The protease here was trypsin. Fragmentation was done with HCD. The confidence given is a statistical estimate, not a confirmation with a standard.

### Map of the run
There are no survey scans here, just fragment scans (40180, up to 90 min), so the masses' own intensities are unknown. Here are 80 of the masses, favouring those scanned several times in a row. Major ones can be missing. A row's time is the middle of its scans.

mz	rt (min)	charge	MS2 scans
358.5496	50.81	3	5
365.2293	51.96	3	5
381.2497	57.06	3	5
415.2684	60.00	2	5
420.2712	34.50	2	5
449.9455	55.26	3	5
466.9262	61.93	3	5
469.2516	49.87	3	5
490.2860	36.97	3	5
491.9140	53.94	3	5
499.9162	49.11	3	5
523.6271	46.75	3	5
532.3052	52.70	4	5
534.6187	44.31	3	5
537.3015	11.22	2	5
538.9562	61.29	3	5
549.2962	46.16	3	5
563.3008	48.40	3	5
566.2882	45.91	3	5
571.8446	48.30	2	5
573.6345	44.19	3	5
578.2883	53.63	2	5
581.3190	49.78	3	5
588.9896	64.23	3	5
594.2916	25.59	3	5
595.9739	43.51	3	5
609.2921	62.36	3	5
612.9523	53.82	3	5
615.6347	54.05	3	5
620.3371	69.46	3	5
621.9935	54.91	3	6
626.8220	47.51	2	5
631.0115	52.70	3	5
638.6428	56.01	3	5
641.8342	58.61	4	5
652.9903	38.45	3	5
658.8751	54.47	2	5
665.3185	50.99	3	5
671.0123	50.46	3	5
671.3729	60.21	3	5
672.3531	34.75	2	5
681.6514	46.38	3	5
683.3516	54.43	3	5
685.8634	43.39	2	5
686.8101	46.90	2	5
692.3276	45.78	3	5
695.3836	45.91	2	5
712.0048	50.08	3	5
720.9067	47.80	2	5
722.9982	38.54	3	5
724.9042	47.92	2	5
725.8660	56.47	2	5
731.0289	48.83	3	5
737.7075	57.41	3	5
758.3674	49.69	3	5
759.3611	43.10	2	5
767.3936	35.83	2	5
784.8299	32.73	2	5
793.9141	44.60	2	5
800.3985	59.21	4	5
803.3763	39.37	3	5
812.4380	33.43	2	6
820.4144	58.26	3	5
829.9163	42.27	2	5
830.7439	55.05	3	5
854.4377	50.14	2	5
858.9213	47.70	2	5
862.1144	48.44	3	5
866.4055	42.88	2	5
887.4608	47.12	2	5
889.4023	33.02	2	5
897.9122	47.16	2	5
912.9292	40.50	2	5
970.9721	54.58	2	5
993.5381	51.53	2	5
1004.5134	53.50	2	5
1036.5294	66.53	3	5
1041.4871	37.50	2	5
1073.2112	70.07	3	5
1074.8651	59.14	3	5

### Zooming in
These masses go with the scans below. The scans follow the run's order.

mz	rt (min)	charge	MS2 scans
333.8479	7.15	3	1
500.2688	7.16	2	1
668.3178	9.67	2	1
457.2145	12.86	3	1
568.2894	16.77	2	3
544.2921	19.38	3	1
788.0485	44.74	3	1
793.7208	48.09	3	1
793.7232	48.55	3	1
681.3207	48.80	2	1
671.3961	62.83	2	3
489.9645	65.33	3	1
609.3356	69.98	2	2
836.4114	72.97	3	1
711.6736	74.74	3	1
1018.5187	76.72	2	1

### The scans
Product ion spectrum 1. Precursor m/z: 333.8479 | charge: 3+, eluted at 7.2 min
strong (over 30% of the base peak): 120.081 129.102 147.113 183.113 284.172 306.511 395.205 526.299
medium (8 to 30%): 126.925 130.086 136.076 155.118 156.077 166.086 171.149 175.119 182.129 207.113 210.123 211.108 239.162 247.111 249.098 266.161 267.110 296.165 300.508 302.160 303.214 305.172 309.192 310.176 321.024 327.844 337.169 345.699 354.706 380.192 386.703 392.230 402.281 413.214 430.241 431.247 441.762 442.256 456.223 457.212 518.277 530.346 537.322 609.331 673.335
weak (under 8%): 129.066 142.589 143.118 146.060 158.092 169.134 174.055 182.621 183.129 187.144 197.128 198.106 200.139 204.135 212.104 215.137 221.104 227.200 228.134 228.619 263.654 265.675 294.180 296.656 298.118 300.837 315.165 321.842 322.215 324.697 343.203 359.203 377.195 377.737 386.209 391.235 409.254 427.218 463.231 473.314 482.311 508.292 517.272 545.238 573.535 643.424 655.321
Top hit: QVVM[+15.9949]LEHK
Confidence: almost certain
Other contenders: none close
Marked peaks:
129.10,y1-18
526.30,y4
147.11,y1
284.17,y2
395.21,y3-18
337.17,y5^2
309.19,b3-18
386.70,y6^2
673.34,y5
609.33,y5-64
130.09,y1-17
327.84,parent-18^3
305.17,y5-64^2
456.22,b4-18
210.12,b2-18
354.71,y6-64^2
266.16,y2-18
310.18,b3-17
413.21,y3
207.11,y3^2
211.11,b2-17
457.21,b4-17
380.19,internal LEH
427.22,b7^2
200.14,a2
263.65,y4^2
198.11,y3-18^2
228.13,b2
508.29,y4-18
142.59,y2^2
655.32,y5-18

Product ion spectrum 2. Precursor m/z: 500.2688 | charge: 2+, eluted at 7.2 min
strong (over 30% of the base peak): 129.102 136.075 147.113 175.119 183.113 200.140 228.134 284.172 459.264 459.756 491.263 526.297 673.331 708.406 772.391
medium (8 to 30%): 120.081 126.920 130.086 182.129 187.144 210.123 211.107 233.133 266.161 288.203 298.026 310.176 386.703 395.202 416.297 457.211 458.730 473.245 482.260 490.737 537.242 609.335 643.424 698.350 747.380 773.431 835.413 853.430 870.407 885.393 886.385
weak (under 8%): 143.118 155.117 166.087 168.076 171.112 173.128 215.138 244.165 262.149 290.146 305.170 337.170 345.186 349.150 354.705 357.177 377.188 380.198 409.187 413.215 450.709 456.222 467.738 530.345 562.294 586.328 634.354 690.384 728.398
The same neutral mass as scan 1, in a different charge state and at about the same time. Recurring here: that scan's b2, y1, y2, y3, y4, y5, y5^2 and y6^2.
Top hit: QVVM[+15.9949]LEHK
Confidence: almost certain
Other contenders: none close
Marked peaks:
129.10,y1-18
491.26,parent-18^2
200.14,a2
772.39,y6
147.11,y1
284.17,y2
673.33,y5
526.30,y4
459.26,internal VVM[+15.9949]L
228.13,b2
708.41,y6-64
310.18,b3-17
130.09,y1-17
386.70,y6^2
609.34,y5-64
266.16,y2-18
210.12,b2-18
457.21,b4-17
698.35,b6-18
395.20,y3-18
211.11,b2-17
853.43,b7
835.41,b7-18
413.22,y3
354.71,y6-64^2
305.17,y5-64^2
456.22,b4-18
337.17,y5^2

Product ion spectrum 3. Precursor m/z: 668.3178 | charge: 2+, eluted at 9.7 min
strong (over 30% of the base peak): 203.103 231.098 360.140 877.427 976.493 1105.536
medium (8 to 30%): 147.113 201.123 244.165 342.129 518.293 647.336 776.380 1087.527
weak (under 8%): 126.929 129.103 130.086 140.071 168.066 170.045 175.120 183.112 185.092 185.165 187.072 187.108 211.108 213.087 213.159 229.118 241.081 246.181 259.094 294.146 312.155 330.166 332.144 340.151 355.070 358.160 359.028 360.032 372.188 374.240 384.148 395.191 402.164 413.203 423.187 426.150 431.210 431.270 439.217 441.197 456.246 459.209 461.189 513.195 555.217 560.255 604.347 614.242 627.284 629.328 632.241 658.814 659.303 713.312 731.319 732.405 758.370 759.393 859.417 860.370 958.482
Top hit: TEEVTEESGGAVK
Confidence: almost certain
Other contenders: none close
Marked peaks:
877.43,y9
231.10,b2
360.14,b3
203.10,a2
1105.54,y11
976.49,y10
776.38,y8
647.34,y7
518.29,y6
147.11,y1
1087.53,y11-18
201.12,internal VT
342.13,b3-18
459.21,b4
213.09,b2-18
129.10,y1-18
259.09,internal EE
183.11,internal VT-18
441.20,b4-18
758.37,y8-18
859.42,y9-18
312.16,internal EVT-18
229.12,internal EV
374.24,y4
130.09,y1-17
246.18,y2
332.14,a3
629.33,y7-18
211.11,internal EV-18
340.15,internal EEV-18
560.26,b5
439.22,y9^2
358.16,internal EEV
958.48,y10-18
330.17,internal EVT
241.08,internal EE-18

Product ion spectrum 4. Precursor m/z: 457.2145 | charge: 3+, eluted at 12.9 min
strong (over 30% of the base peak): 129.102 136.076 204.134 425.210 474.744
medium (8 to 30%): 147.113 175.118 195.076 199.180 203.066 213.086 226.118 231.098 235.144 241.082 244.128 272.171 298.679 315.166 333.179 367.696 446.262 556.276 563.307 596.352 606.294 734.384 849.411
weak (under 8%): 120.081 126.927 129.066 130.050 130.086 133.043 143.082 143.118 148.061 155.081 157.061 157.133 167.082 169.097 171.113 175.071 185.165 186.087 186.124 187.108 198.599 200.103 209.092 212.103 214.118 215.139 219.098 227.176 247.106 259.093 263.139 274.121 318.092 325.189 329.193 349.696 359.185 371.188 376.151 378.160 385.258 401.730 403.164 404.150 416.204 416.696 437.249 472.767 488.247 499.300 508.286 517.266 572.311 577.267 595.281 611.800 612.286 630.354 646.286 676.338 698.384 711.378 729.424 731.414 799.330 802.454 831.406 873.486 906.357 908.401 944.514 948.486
Top hit: EEYVDKC[+57.0215]IEGK
Confidence: almost certain
Other contenders: none close
Marked peaks:
136.08,immonium Y
129.10,y1-18
425.21,y7^2
474.74,y8^2
204.13,y2
235.14,internal YV-28
606.29,y5
849.41,y7
556.28,y9^2
367.70,y6^2
315.17,y3-18
241.08,b2-18
147.11,y1
333.18,y3
734.38,y6
231.10,a2
244.13,internal DK
446.26,y4
130.09,y1-17
404.15,b3-18
187.11,y2-17
186.12,y2-18
416.70,y7-17^2
263.14,internal YV
359.19,y6-17^2
416.20,y7-18^2
274.12,internal C[+57.0215]I
259.09,b2
831.41,y7-18
906.36,b7-18
948.49,y8
611.80,y10-18^2
371.19,y9^3
612.29,y10-17^2
133.04,immonium C(cam)
403.16,internal C[+57.0215]IE

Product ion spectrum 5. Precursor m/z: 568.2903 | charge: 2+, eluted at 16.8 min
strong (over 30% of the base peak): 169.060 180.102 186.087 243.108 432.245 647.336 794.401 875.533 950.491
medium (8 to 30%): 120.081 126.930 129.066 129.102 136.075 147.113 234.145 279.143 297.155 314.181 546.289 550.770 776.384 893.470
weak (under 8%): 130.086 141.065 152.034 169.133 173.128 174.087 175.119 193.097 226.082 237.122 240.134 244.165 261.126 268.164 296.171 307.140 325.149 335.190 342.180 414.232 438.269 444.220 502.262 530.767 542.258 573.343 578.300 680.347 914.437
Top hit: GQGVFTNPTSK
Confidence: almost certain
Other contenders: none close
Marked peaks:
794.40,y7
950.49,y9
186.09,b2
432.25,y4
243.11,b3
169.06,b2-17
647.34,y6
129.10,y1-18
546.29,y5
314.18,a4
893.47,y8
120.08,immonium F
147.11,y1
234.15,y2
776.38,y7-18
414.23,y4-18
226.08,b3-17
342.18,b4
530.77,y10-18^2
130.09,y1-17
325.15,b4-17
335.19,y3

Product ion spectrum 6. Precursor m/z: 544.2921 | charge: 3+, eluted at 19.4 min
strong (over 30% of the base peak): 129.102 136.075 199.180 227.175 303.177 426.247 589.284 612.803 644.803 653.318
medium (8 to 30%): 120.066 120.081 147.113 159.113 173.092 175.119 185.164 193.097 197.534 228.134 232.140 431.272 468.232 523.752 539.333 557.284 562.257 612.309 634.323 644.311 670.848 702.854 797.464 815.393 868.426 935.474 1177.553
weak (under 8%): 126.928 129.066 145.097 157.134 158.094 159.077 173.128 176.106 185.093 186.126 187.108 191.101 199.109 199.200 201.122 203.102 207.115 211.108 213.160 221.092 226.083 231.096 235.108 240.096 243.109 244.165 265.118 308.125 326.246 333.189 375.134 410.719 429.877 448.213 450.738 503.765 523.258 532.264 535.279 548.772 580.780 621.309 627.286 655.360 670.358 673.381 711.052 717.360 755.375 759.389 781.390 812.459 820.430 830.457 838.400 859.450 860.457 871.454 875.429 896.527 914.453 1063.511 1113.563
Top hit: LLVQNQDEM[+15.9949]LKAGR
Confidence: more likely than not
Other contenders: LLVQNQDEM[+15.9949]IKAGR - less likely
The I/L forms fit the peaks equally well.
Marked peaks, assuming the first:
199.18,a2
227.18,b2
644.80,y11-17^2
303.18,y3
589.28,y10^2
653.32,y11^2
702.85,y12^2
185.16,internal LV-28
644.31,y11-18^2
935.47,y8
175.12,y1
557.28,y10-64^2
232.14,y2
670.85,y12-64^2
228.13,internal VQ
1177.55,y10
523.75,y9-17^2
468.23,y8^2
431.27,y4
532.26,y9^2
243.11,internal QN
1113.56,y10-64
1063.51,y9
759.39,y13^2
820.43,y7
213.16,internal LV
410.72,y7^2
523.26,y9-18^2
580.78,y10-17^2
129.07,internal AG
326.25,b3
158.09,y1-17

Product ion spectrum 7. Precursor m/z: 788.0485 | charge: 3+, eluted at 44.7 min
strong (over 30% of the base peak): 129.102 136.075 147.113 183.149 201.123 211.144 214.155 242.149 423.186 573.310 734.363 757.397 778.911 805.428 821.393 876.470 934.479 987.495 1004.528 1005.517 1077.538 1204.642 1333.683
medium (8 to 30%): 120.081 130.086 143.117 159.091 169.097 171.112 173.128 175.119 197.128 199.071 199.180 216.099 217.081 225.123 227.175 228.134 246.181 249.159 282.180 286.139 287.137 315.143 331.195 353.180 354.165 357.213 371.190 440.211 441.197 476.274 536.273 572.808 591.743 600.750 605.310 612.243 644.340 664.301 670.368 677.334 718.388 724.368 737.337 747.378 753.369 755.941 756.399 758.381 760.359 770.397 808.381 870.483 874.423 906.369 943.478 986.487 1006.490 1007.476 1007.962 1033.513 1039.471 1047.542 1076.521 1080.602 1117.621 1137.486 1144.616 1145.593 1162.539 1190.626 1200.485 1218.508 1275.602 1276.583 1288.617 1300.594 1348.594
Top hit: [-17.0265]-QEWQGM[+15.9949]KETTPIISGGM[+15.9949]NALR
Confidence: highly likely
Other contenders: none close
Marked peaks:
821.39,y8
934.48,y9
734.36,y7
757.40,y8-64
175.12,y1
870.48,y9-64
670.37,y7-64
1218.51,b10
572.81,y11^2
1144.62,y11
600.75,b10-18^2
159.09,immonium W
612.24,b5
677.33,y6

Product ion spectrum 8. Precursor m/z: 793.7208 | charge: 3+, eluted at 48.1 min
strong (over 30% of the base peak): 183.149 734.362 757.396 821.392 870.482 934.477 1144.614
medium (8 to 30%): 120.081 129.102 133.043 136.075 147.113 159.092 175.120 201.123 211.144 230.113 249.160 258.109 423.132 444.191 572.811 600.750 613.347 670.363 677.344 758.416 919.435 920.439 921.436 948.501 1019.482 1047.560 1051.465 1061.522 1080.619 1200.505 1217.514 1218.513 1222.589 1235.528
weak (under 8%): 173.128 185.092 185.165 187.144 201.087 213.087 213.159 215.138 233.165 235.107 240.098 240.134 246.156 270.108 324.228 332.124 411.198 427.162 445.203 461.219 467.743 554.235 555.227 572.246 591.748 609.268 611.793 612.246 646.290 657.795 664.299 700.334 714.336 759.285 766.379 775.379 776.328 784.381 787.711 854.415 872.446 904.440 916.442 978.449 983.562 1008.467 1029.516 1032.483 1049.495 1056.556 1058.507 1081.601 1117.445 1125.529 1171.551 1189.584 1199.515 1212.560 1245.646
Compared with scan 7, this peptide measures about 17.02 Da heavier. Shared peaks include that scan's y1, y6, y7, y8, y9, y11 and y11^2. Shifted by that mass: that scan's b10 to 1235.53.
Top hit: QEWQGM[+15.9949]KETTPIISGGM[+15.9949]NALR
Confidence: almost certain
Other contenders: none close
Marked peaks:
821.39,y8
934.48,y9
757.40,y8-64
734.36,y7
183.15,internal PI-28
1144.61,y11
870.48,y9-64
211.14,internal PI
572.81,y11^2
1080.62,y11-64
670.36,y7-64
258.11,b2
159.09,immonium W
175.12,y1
230.11,a2
1047.56,y10
444.19,b3
1235.53,b10
677.34,y6
201.12,internal IS
1218.51,b10-17
1217.51,b10-18
1061.52,y19^2
240.10,b2-18
657.80,b11-18^2
411.20,y8^2
427.16,b3-17
173.13,internal IS-28
787.71,parent-18^3
324.23,internal PII
612.25,b5-17
609.27,b10-18^2
759.29,b6-17
461.22,internal QGM[+15.9949]K
467.74,y9^2
983.56,y10-64
572.25,b4
554.24,b4-18
714.34,b12-18^2

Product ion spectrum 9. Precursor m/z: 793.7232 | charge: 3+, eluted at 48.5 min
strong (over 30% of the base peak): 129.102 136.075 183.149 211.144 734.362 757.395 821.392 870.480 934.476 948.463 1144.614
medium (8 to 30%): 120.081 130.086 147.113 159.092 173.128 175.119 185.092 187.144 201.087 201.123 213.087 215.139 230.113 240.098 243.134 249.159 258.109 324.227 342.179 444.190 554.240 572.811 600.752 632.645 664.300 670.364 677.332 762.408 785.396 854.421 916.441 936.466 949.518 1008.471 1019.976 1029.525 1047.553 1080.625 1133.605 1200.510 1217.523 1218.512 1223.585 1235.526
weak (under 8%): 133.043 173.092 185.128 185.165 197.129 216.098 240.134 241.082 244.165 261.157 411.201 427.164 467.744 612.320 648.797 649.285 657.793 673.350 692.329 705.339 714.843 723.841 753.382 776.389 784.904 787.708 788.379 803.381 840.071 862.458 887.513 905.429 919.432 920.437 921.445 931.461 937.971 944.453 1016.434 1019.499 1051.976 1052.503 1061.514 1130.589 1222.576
The same precursor as scan 8 and at about the same time. Shared peaks include scan 8's y8, y8^2, y9, y9^2, y10, y11, y11^2 and y19^2.
Top hit: QEWQGM[+15.9949]KETTPIISGGM[+15.9949]NALR
Confidence: highly likely
Other contenders: none close
Marked peaks:
821.39,y8
934.48,y9
757.40,y8-64
734.36,y7
1144.61,y11
870.48,y9-64
670.36,y7-64
572.81,y11^2
175.12,y1
258.11,b2
159.09,immonium W
230.11,a2
677.33,y6
1218.51,b10-17
1047.55,y10
324.23,internal PII
1235.53,b10
1029.53,y19-64^2
444.19,b3
1217.52,b10-18
554.24,b4-18
240.10,b2-18
427.16,b3-17
803.38,y8-18
241.08,b2-17
411.20,y8^2
657.79,b11-18^2
1061.51,y19^2
467.74,y9^2
787.71,parent-18^3

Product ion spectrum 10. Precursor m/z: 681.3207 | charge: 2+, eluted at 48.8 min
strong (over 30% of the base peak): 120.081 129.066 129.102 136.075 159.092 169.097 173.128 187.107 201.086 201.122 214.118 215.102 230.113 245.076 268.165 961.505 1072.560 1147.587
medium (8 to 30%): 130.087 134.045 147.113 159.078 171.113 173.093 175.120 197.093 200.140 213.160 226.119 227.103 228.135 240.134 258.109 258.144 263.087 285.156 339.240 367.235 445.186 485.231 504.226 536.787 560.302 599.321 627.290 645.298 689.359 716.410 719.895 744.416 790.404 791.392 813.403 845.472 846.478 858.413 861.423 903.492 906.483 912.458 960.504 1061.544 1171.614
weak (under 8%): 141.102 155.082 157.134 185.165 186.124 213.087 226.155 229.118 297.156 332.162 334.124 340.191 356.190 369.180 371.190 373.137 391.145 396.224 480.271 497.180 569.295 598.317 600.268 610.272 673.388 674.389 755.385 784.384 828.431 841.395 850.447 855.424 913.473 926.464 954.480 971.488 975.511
Top hit: SIGC[+57.0215]NIVNIGAED
Confidence: almost certain
Other contenders: none close
Marked peaks:
245.08,y2-18
201.12,b2
173.13,a2
263.09,y2
858.41,b8
813.40,y8-17
645.30,b6
627.29,b6-18
134.05,y1
504.23,y5
258.14,b3
240.13,b3-18
841.40,b8-17
926.46,y9-18
954.48,b9-17
971.49,b9
391.15,y4
373.14,y4-18
334.12,y3
600.27,y6-18

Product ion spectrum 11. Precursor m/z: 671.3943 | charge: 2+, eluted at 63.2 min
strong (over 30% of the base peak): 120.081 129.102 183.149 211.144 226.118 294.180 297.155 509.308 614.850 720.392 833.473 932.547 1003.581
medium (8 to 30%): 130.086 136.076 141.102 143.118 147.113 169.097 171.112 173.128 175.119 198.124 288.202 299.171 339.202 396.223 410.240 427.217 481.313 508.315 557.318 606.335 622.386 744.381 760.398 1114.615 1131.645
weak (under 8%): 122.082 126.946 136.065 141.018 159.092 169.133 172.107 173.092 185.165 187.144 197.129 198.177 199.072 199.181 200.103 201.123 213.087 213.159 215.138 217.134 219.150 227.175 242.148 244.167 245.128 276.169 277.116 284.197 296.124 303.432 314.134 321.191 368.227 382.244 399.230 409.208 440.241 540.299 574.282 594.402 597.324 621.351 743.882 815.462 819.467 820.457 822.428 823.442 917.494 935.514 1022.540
Top hit: LPQAVLPDTIFK
Confidence: almost certain
Other contenders: none close
Marked peaks:
720.39,y6
1003.58,y9
614.85,y11^2
226.12,internal PQ
833.47,y7
932.55,y8
120.08,immonium F
129.10,y1-18
183.15,a2
297.16,internal PQA
294.18,y2
509.31,b5
211.14,b2
396.22,internal PQAV
1114.62,y10-17
410.24,b4
1131.65,y10
147.11,y1
606.34,y11-17^2
557.32,y10-18^2
508.32,y4
130.09,y1-17
481.31,a5
339.20,b3
427.22,internal LPDT
143.12,internal AV-28
198.12,internal PQ-28
171.11,internal AV
622.39,b6
299.17,internal QAV
187.14,internal TI-28
314.13,internal PDT
935.51,b9
321.19,b3-18
200.10,internal QA
215.14,internal TI
382.24,a4
185.17,internal VL-28
197.13,internal TI-18
276.17,y2-18
815.46,y7-18
213.09,internal PD
296.12,internal PDT-18
172.11,internal QA-28
284.20,internal AVL
213.16,internal VL

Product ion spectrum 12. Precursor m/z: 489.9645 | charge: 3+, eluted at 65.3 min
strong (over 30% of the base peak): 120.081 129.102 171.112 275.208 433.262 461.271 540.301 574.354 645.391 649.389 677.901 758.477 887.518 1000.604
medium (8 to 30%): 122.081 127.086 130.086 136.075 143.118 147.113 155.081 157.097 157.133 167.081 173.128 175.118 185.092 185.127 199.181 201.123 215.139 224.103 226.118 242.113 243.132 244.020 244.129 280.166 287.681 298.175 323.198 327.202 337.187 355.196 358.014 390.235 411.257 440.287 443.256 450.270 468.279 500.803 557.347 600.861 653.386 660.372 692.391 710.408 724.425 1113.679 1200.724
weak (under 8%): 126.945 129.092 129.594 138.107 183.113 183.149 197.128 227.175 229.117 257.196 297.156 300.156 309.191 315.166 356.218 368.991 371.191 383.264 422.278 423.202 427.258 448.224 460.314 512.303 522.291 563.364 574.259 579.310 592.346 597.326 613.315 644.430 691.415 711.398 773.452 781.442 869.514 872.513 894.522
Top hit: LGPSLLELAIADKK
Confidence: almost certain
Other contenders: none close
Marked peaks:
129.10,y1-18
645.39,y6
461.27,y4
574.35,y5
275.21,y2
887.52,y8
1000.60,y9
758.48,y7
677.90,y13^2
171.11,b2
649.39,y12^2
433.26,y12^3
540.30,internal PSLLE
143.12,a2
147.11,y1
390.24,y3
600.86,y11^2
157.13,internal LA-28
710.41,b7
1200.72,y11
298.18,internal PSL
653.39,internal PSLLEL
327.20,a4
242.11,internal GPS
287.68,y5^2
280.17,internal PSL-18
201.12,internal SL
173.13,internal SL-28
185.13,internal LA
1113.68,y10
468.28,b5
185.09,internal PS
440.29,a5
450.27,b5-18
337.19,b4-18
155.08,internal GP
199.18,internal LL-28
244.13,internal DK
500.80,y9^2
130.09,y1-17
692.39,b7-18
557.35,y10^2
127.09,internal GP-28
157.10,internal PS-28
411.26,internal PSLL
243.13,internal LE
215.14,internal LE-28
224.10,internal GPS-18
355.20,b4
323.20,y6^2
443.26,y4-18
167.08,internal PS-18
894.52,b9
869.51,y8-18
315.17,internal ADK
129.59,y2-17^2
227.18,internal LL
138.11,y2^2
371.19,internal AIAD
257.20,y2-18
592.35,y11-17^2
300.16,internal IAD
356.22,internal LLE
183.11,internal SL-18

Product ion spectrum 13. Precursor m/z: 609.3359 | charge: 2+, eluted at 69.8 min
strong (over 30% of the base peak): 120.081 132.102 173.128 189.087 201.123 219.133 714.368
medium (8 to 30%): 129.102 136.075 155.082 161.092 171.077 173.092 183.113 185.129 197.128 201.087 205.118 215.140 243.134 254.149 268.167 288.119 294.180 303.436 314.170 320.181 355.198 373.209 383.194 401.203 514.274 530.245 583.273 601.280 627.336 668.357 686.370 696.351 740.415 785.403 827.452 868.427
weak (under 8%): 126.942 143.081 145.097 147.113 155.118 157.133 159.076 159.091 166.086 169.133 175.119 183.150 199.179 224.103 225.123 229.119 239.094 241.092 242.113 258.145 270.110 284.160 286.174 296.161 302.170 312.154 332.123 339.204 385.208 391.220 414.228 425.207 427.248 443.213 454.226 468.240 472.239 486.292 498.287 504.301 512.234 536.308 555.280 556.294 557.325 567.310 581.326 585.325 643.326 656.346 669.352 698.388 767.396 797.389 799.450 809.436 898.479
Top hit: LSAEIEALATSL
Confidence: almost certain
Other contenders: none close
Marked peaks:
219.13,y2
714.37,b7
201.12,b2
132.10,y1
173.13,a2
189.09,internal TS
401.20,b4
314.17,internal AEI
373.21,y4-18
827.45,b8
254.15,b3-18
320.18,y3
696.35,b7-18
201.09,internal AE
243.13,internal EI
383.19,b4-18
288.12,internal SAE
161.09,internal TS-28
173.09,internal AT
183.11,b2-18
686.37,y7-18
155.08,internal AT-18
171.08,internal TS-18
185.13,internal AL
268.17,internal LAT-18
215.14,internal EI-28
159.08,internal SA
385.21,internal EALA
809.44,b8-18
557.33,y6-18
799.45,y8-18
486.29,y5-18
643.33,b6
898.48,b9
157.13,internal AL-28
225.12,internal EI-18
270.11,internal SAE-18
504.30,y5
443.21,internal AEIE
302.17,y3-18
145.10,internal AT-28
391.22,y4
296.16,internal AEI-18
286.17,internal LAT

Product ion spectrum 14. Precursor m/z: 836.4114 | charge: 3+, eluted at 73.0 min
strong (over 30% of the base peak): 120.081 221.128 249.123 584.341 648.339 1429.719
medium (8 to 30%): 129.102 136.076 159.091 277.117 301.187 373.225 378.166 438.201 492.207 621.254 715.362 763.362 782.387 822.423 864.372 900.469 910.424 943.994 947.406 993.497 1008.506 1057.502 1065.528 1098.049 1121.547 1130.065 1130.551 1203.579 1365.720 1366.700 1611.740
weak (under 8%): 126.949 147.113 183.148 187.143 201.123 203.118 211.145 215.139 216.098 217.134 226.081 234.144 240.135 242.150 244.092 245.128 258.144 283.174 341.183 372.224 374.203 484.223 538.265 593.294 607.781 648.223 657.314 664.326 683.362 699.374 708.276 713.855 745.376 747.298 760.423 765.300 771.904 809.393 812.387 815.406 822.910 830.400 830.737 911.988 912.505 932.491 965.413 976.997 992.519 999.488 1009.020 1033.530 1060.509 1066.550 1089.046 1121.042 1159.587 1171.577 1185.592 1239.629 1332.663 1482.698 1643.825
Top hit: no reliable match

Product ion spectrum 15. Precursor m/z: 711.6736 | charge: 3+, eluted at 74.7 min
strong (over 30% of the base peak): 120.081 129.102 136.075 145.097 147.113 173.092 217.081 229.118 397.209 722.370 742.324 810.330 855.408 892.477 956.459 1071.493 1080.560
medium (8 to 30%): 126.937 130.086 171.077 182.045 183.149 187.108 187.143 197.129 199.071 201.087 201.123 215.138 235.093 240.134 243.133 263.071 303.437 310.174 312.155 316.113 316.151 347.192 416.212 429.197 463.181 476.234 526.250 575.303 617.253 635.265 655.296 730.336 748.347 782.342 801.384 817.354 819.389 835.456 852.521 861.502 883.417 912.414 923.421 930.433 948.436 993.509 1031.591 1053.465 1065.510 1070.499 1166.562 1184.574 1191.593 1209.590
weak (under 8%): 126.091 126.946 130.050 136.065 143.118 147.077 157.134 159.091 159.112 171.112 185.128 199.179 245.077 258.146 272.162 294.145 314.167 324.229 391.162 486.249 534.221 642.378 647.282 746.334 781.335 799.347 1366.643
Top hit: DM[+15.9949]GVEYVIESTGLFVEAEK selected as M+1
Confidence: almost certain
Other contenders: none close
Marked peaks:
120.08,immonium F
136.08,immonium Y
892.48,y8
810.33,b7
722.37,y6
129.10,y1-18
147.11,y1
1080.56,y10
199.07,b2-64
347.19,y3
575.30,y5
923.42,b8
476.23,y4
263.07,b2
993.51,y9
1209.59,y11
429.20,internal VEAE
130.09,y1-17
782.34,a7
1191.59,y11-18
835.46,y7
258.15,y2-18
272.16,internal TGL
746.33,b7-64

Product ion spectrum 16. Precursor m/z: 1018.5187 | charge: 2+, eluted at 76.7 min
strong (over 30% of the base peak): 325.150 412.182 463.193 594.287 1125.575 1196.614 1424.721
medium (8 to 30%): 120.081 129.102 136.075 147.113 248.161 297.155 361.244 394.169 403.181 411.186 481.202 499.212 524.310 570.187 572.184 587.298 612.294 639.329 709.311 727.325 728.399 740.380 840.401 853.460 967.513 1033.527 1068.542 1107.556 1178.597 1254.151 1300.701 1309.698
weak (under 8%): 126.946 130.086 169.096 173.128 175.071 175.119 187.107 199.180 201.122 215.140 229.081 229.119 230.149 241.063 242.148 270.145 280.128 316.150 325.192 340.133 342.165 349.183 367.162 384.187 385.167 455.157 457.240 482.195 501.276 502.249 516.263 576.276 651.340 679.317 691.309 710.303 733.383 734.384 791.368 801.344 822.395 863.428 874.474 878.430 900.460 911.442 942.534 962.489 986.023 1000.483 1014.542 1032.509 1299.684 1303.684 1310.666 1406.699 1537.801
Top hit: [-17.0265]-QNVSSLDLAGTNLTDYLTK
Confidence: highly likely
Other contenders: none close
Marked peaks:
1125.58,y10
1196.61,y11
325.15,b3
412.18,b4
1424.72,y13
594.29,b6-18
403.18,internal SSLD
727.33,b7
297.16,a3
481.20,b5-18
524.31,y4
1309.70,y12
248.16,y2
967.51,y8
740.38,y6
1068.54,y9
361.24,y3
639.33,y5
136.08,immonium Y
394.17,b4-18
1178.60,y11-18
1107.56,y10-18
129.10,y1-18
853.46,y7
147.11,y1
840.40,b8
499.21,b5
709.31,b7-18
612.29,b6
316.15,internal SLD
384.19,a4
911.44,b9
130.09,y1-17
1537.80,y14
1406.70,y13-18
201.12,internal SL
229.12,internal LD
710.30,b7-17
187.11,internal VS
482.20,b5-17
169.10,internal VS-18
822.40,b8-18
215.14,internal LT
175.07,internal SS
173.13,internal SL-28
242.15,internal LAG
230.15,y2-18

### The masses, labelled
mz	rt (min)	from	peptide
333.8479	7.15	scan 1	QVVM[+15.9949]LEHK
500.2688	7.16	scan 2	QVVM[+15.9949]LEHK
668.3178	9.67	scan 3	TEEVTEESGGAVK
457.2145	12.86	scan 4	EEYVDKC[+57.0215]IEGK
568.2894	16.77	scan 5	GQGVFTNPTSK
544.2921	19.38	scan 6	LLVQNQDEM[+15.9949]LKAGR (I or L uncertain)
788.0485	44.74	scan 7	[-17.0265]-QEWQGM[+15.9949]KETTPIISGGM[+15.9949]NALR
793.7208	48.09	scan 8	QEWQGM[+15.9949]KETTPIISGGM[+15.9949]NALR
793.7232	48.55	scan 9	QEWQGM[+15.9949]KETTPIISGGM[+15.9949]NALR
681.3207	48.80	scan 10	SIGC[+57.0215]NIVNIGAED
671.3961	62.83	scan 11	LPQAVLPDTIFK
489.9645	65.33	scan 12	LGPSLLELAIADKK
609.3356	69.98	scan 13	LSAEIEALATSL
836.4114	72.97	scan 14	no label
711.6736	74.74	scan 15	DM[+15.9949]GVEYVIESTGLFVEAEK selected as M+1
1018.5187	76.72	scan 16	[-17.0265]-QNVSSLDLAGTNLTDYLTK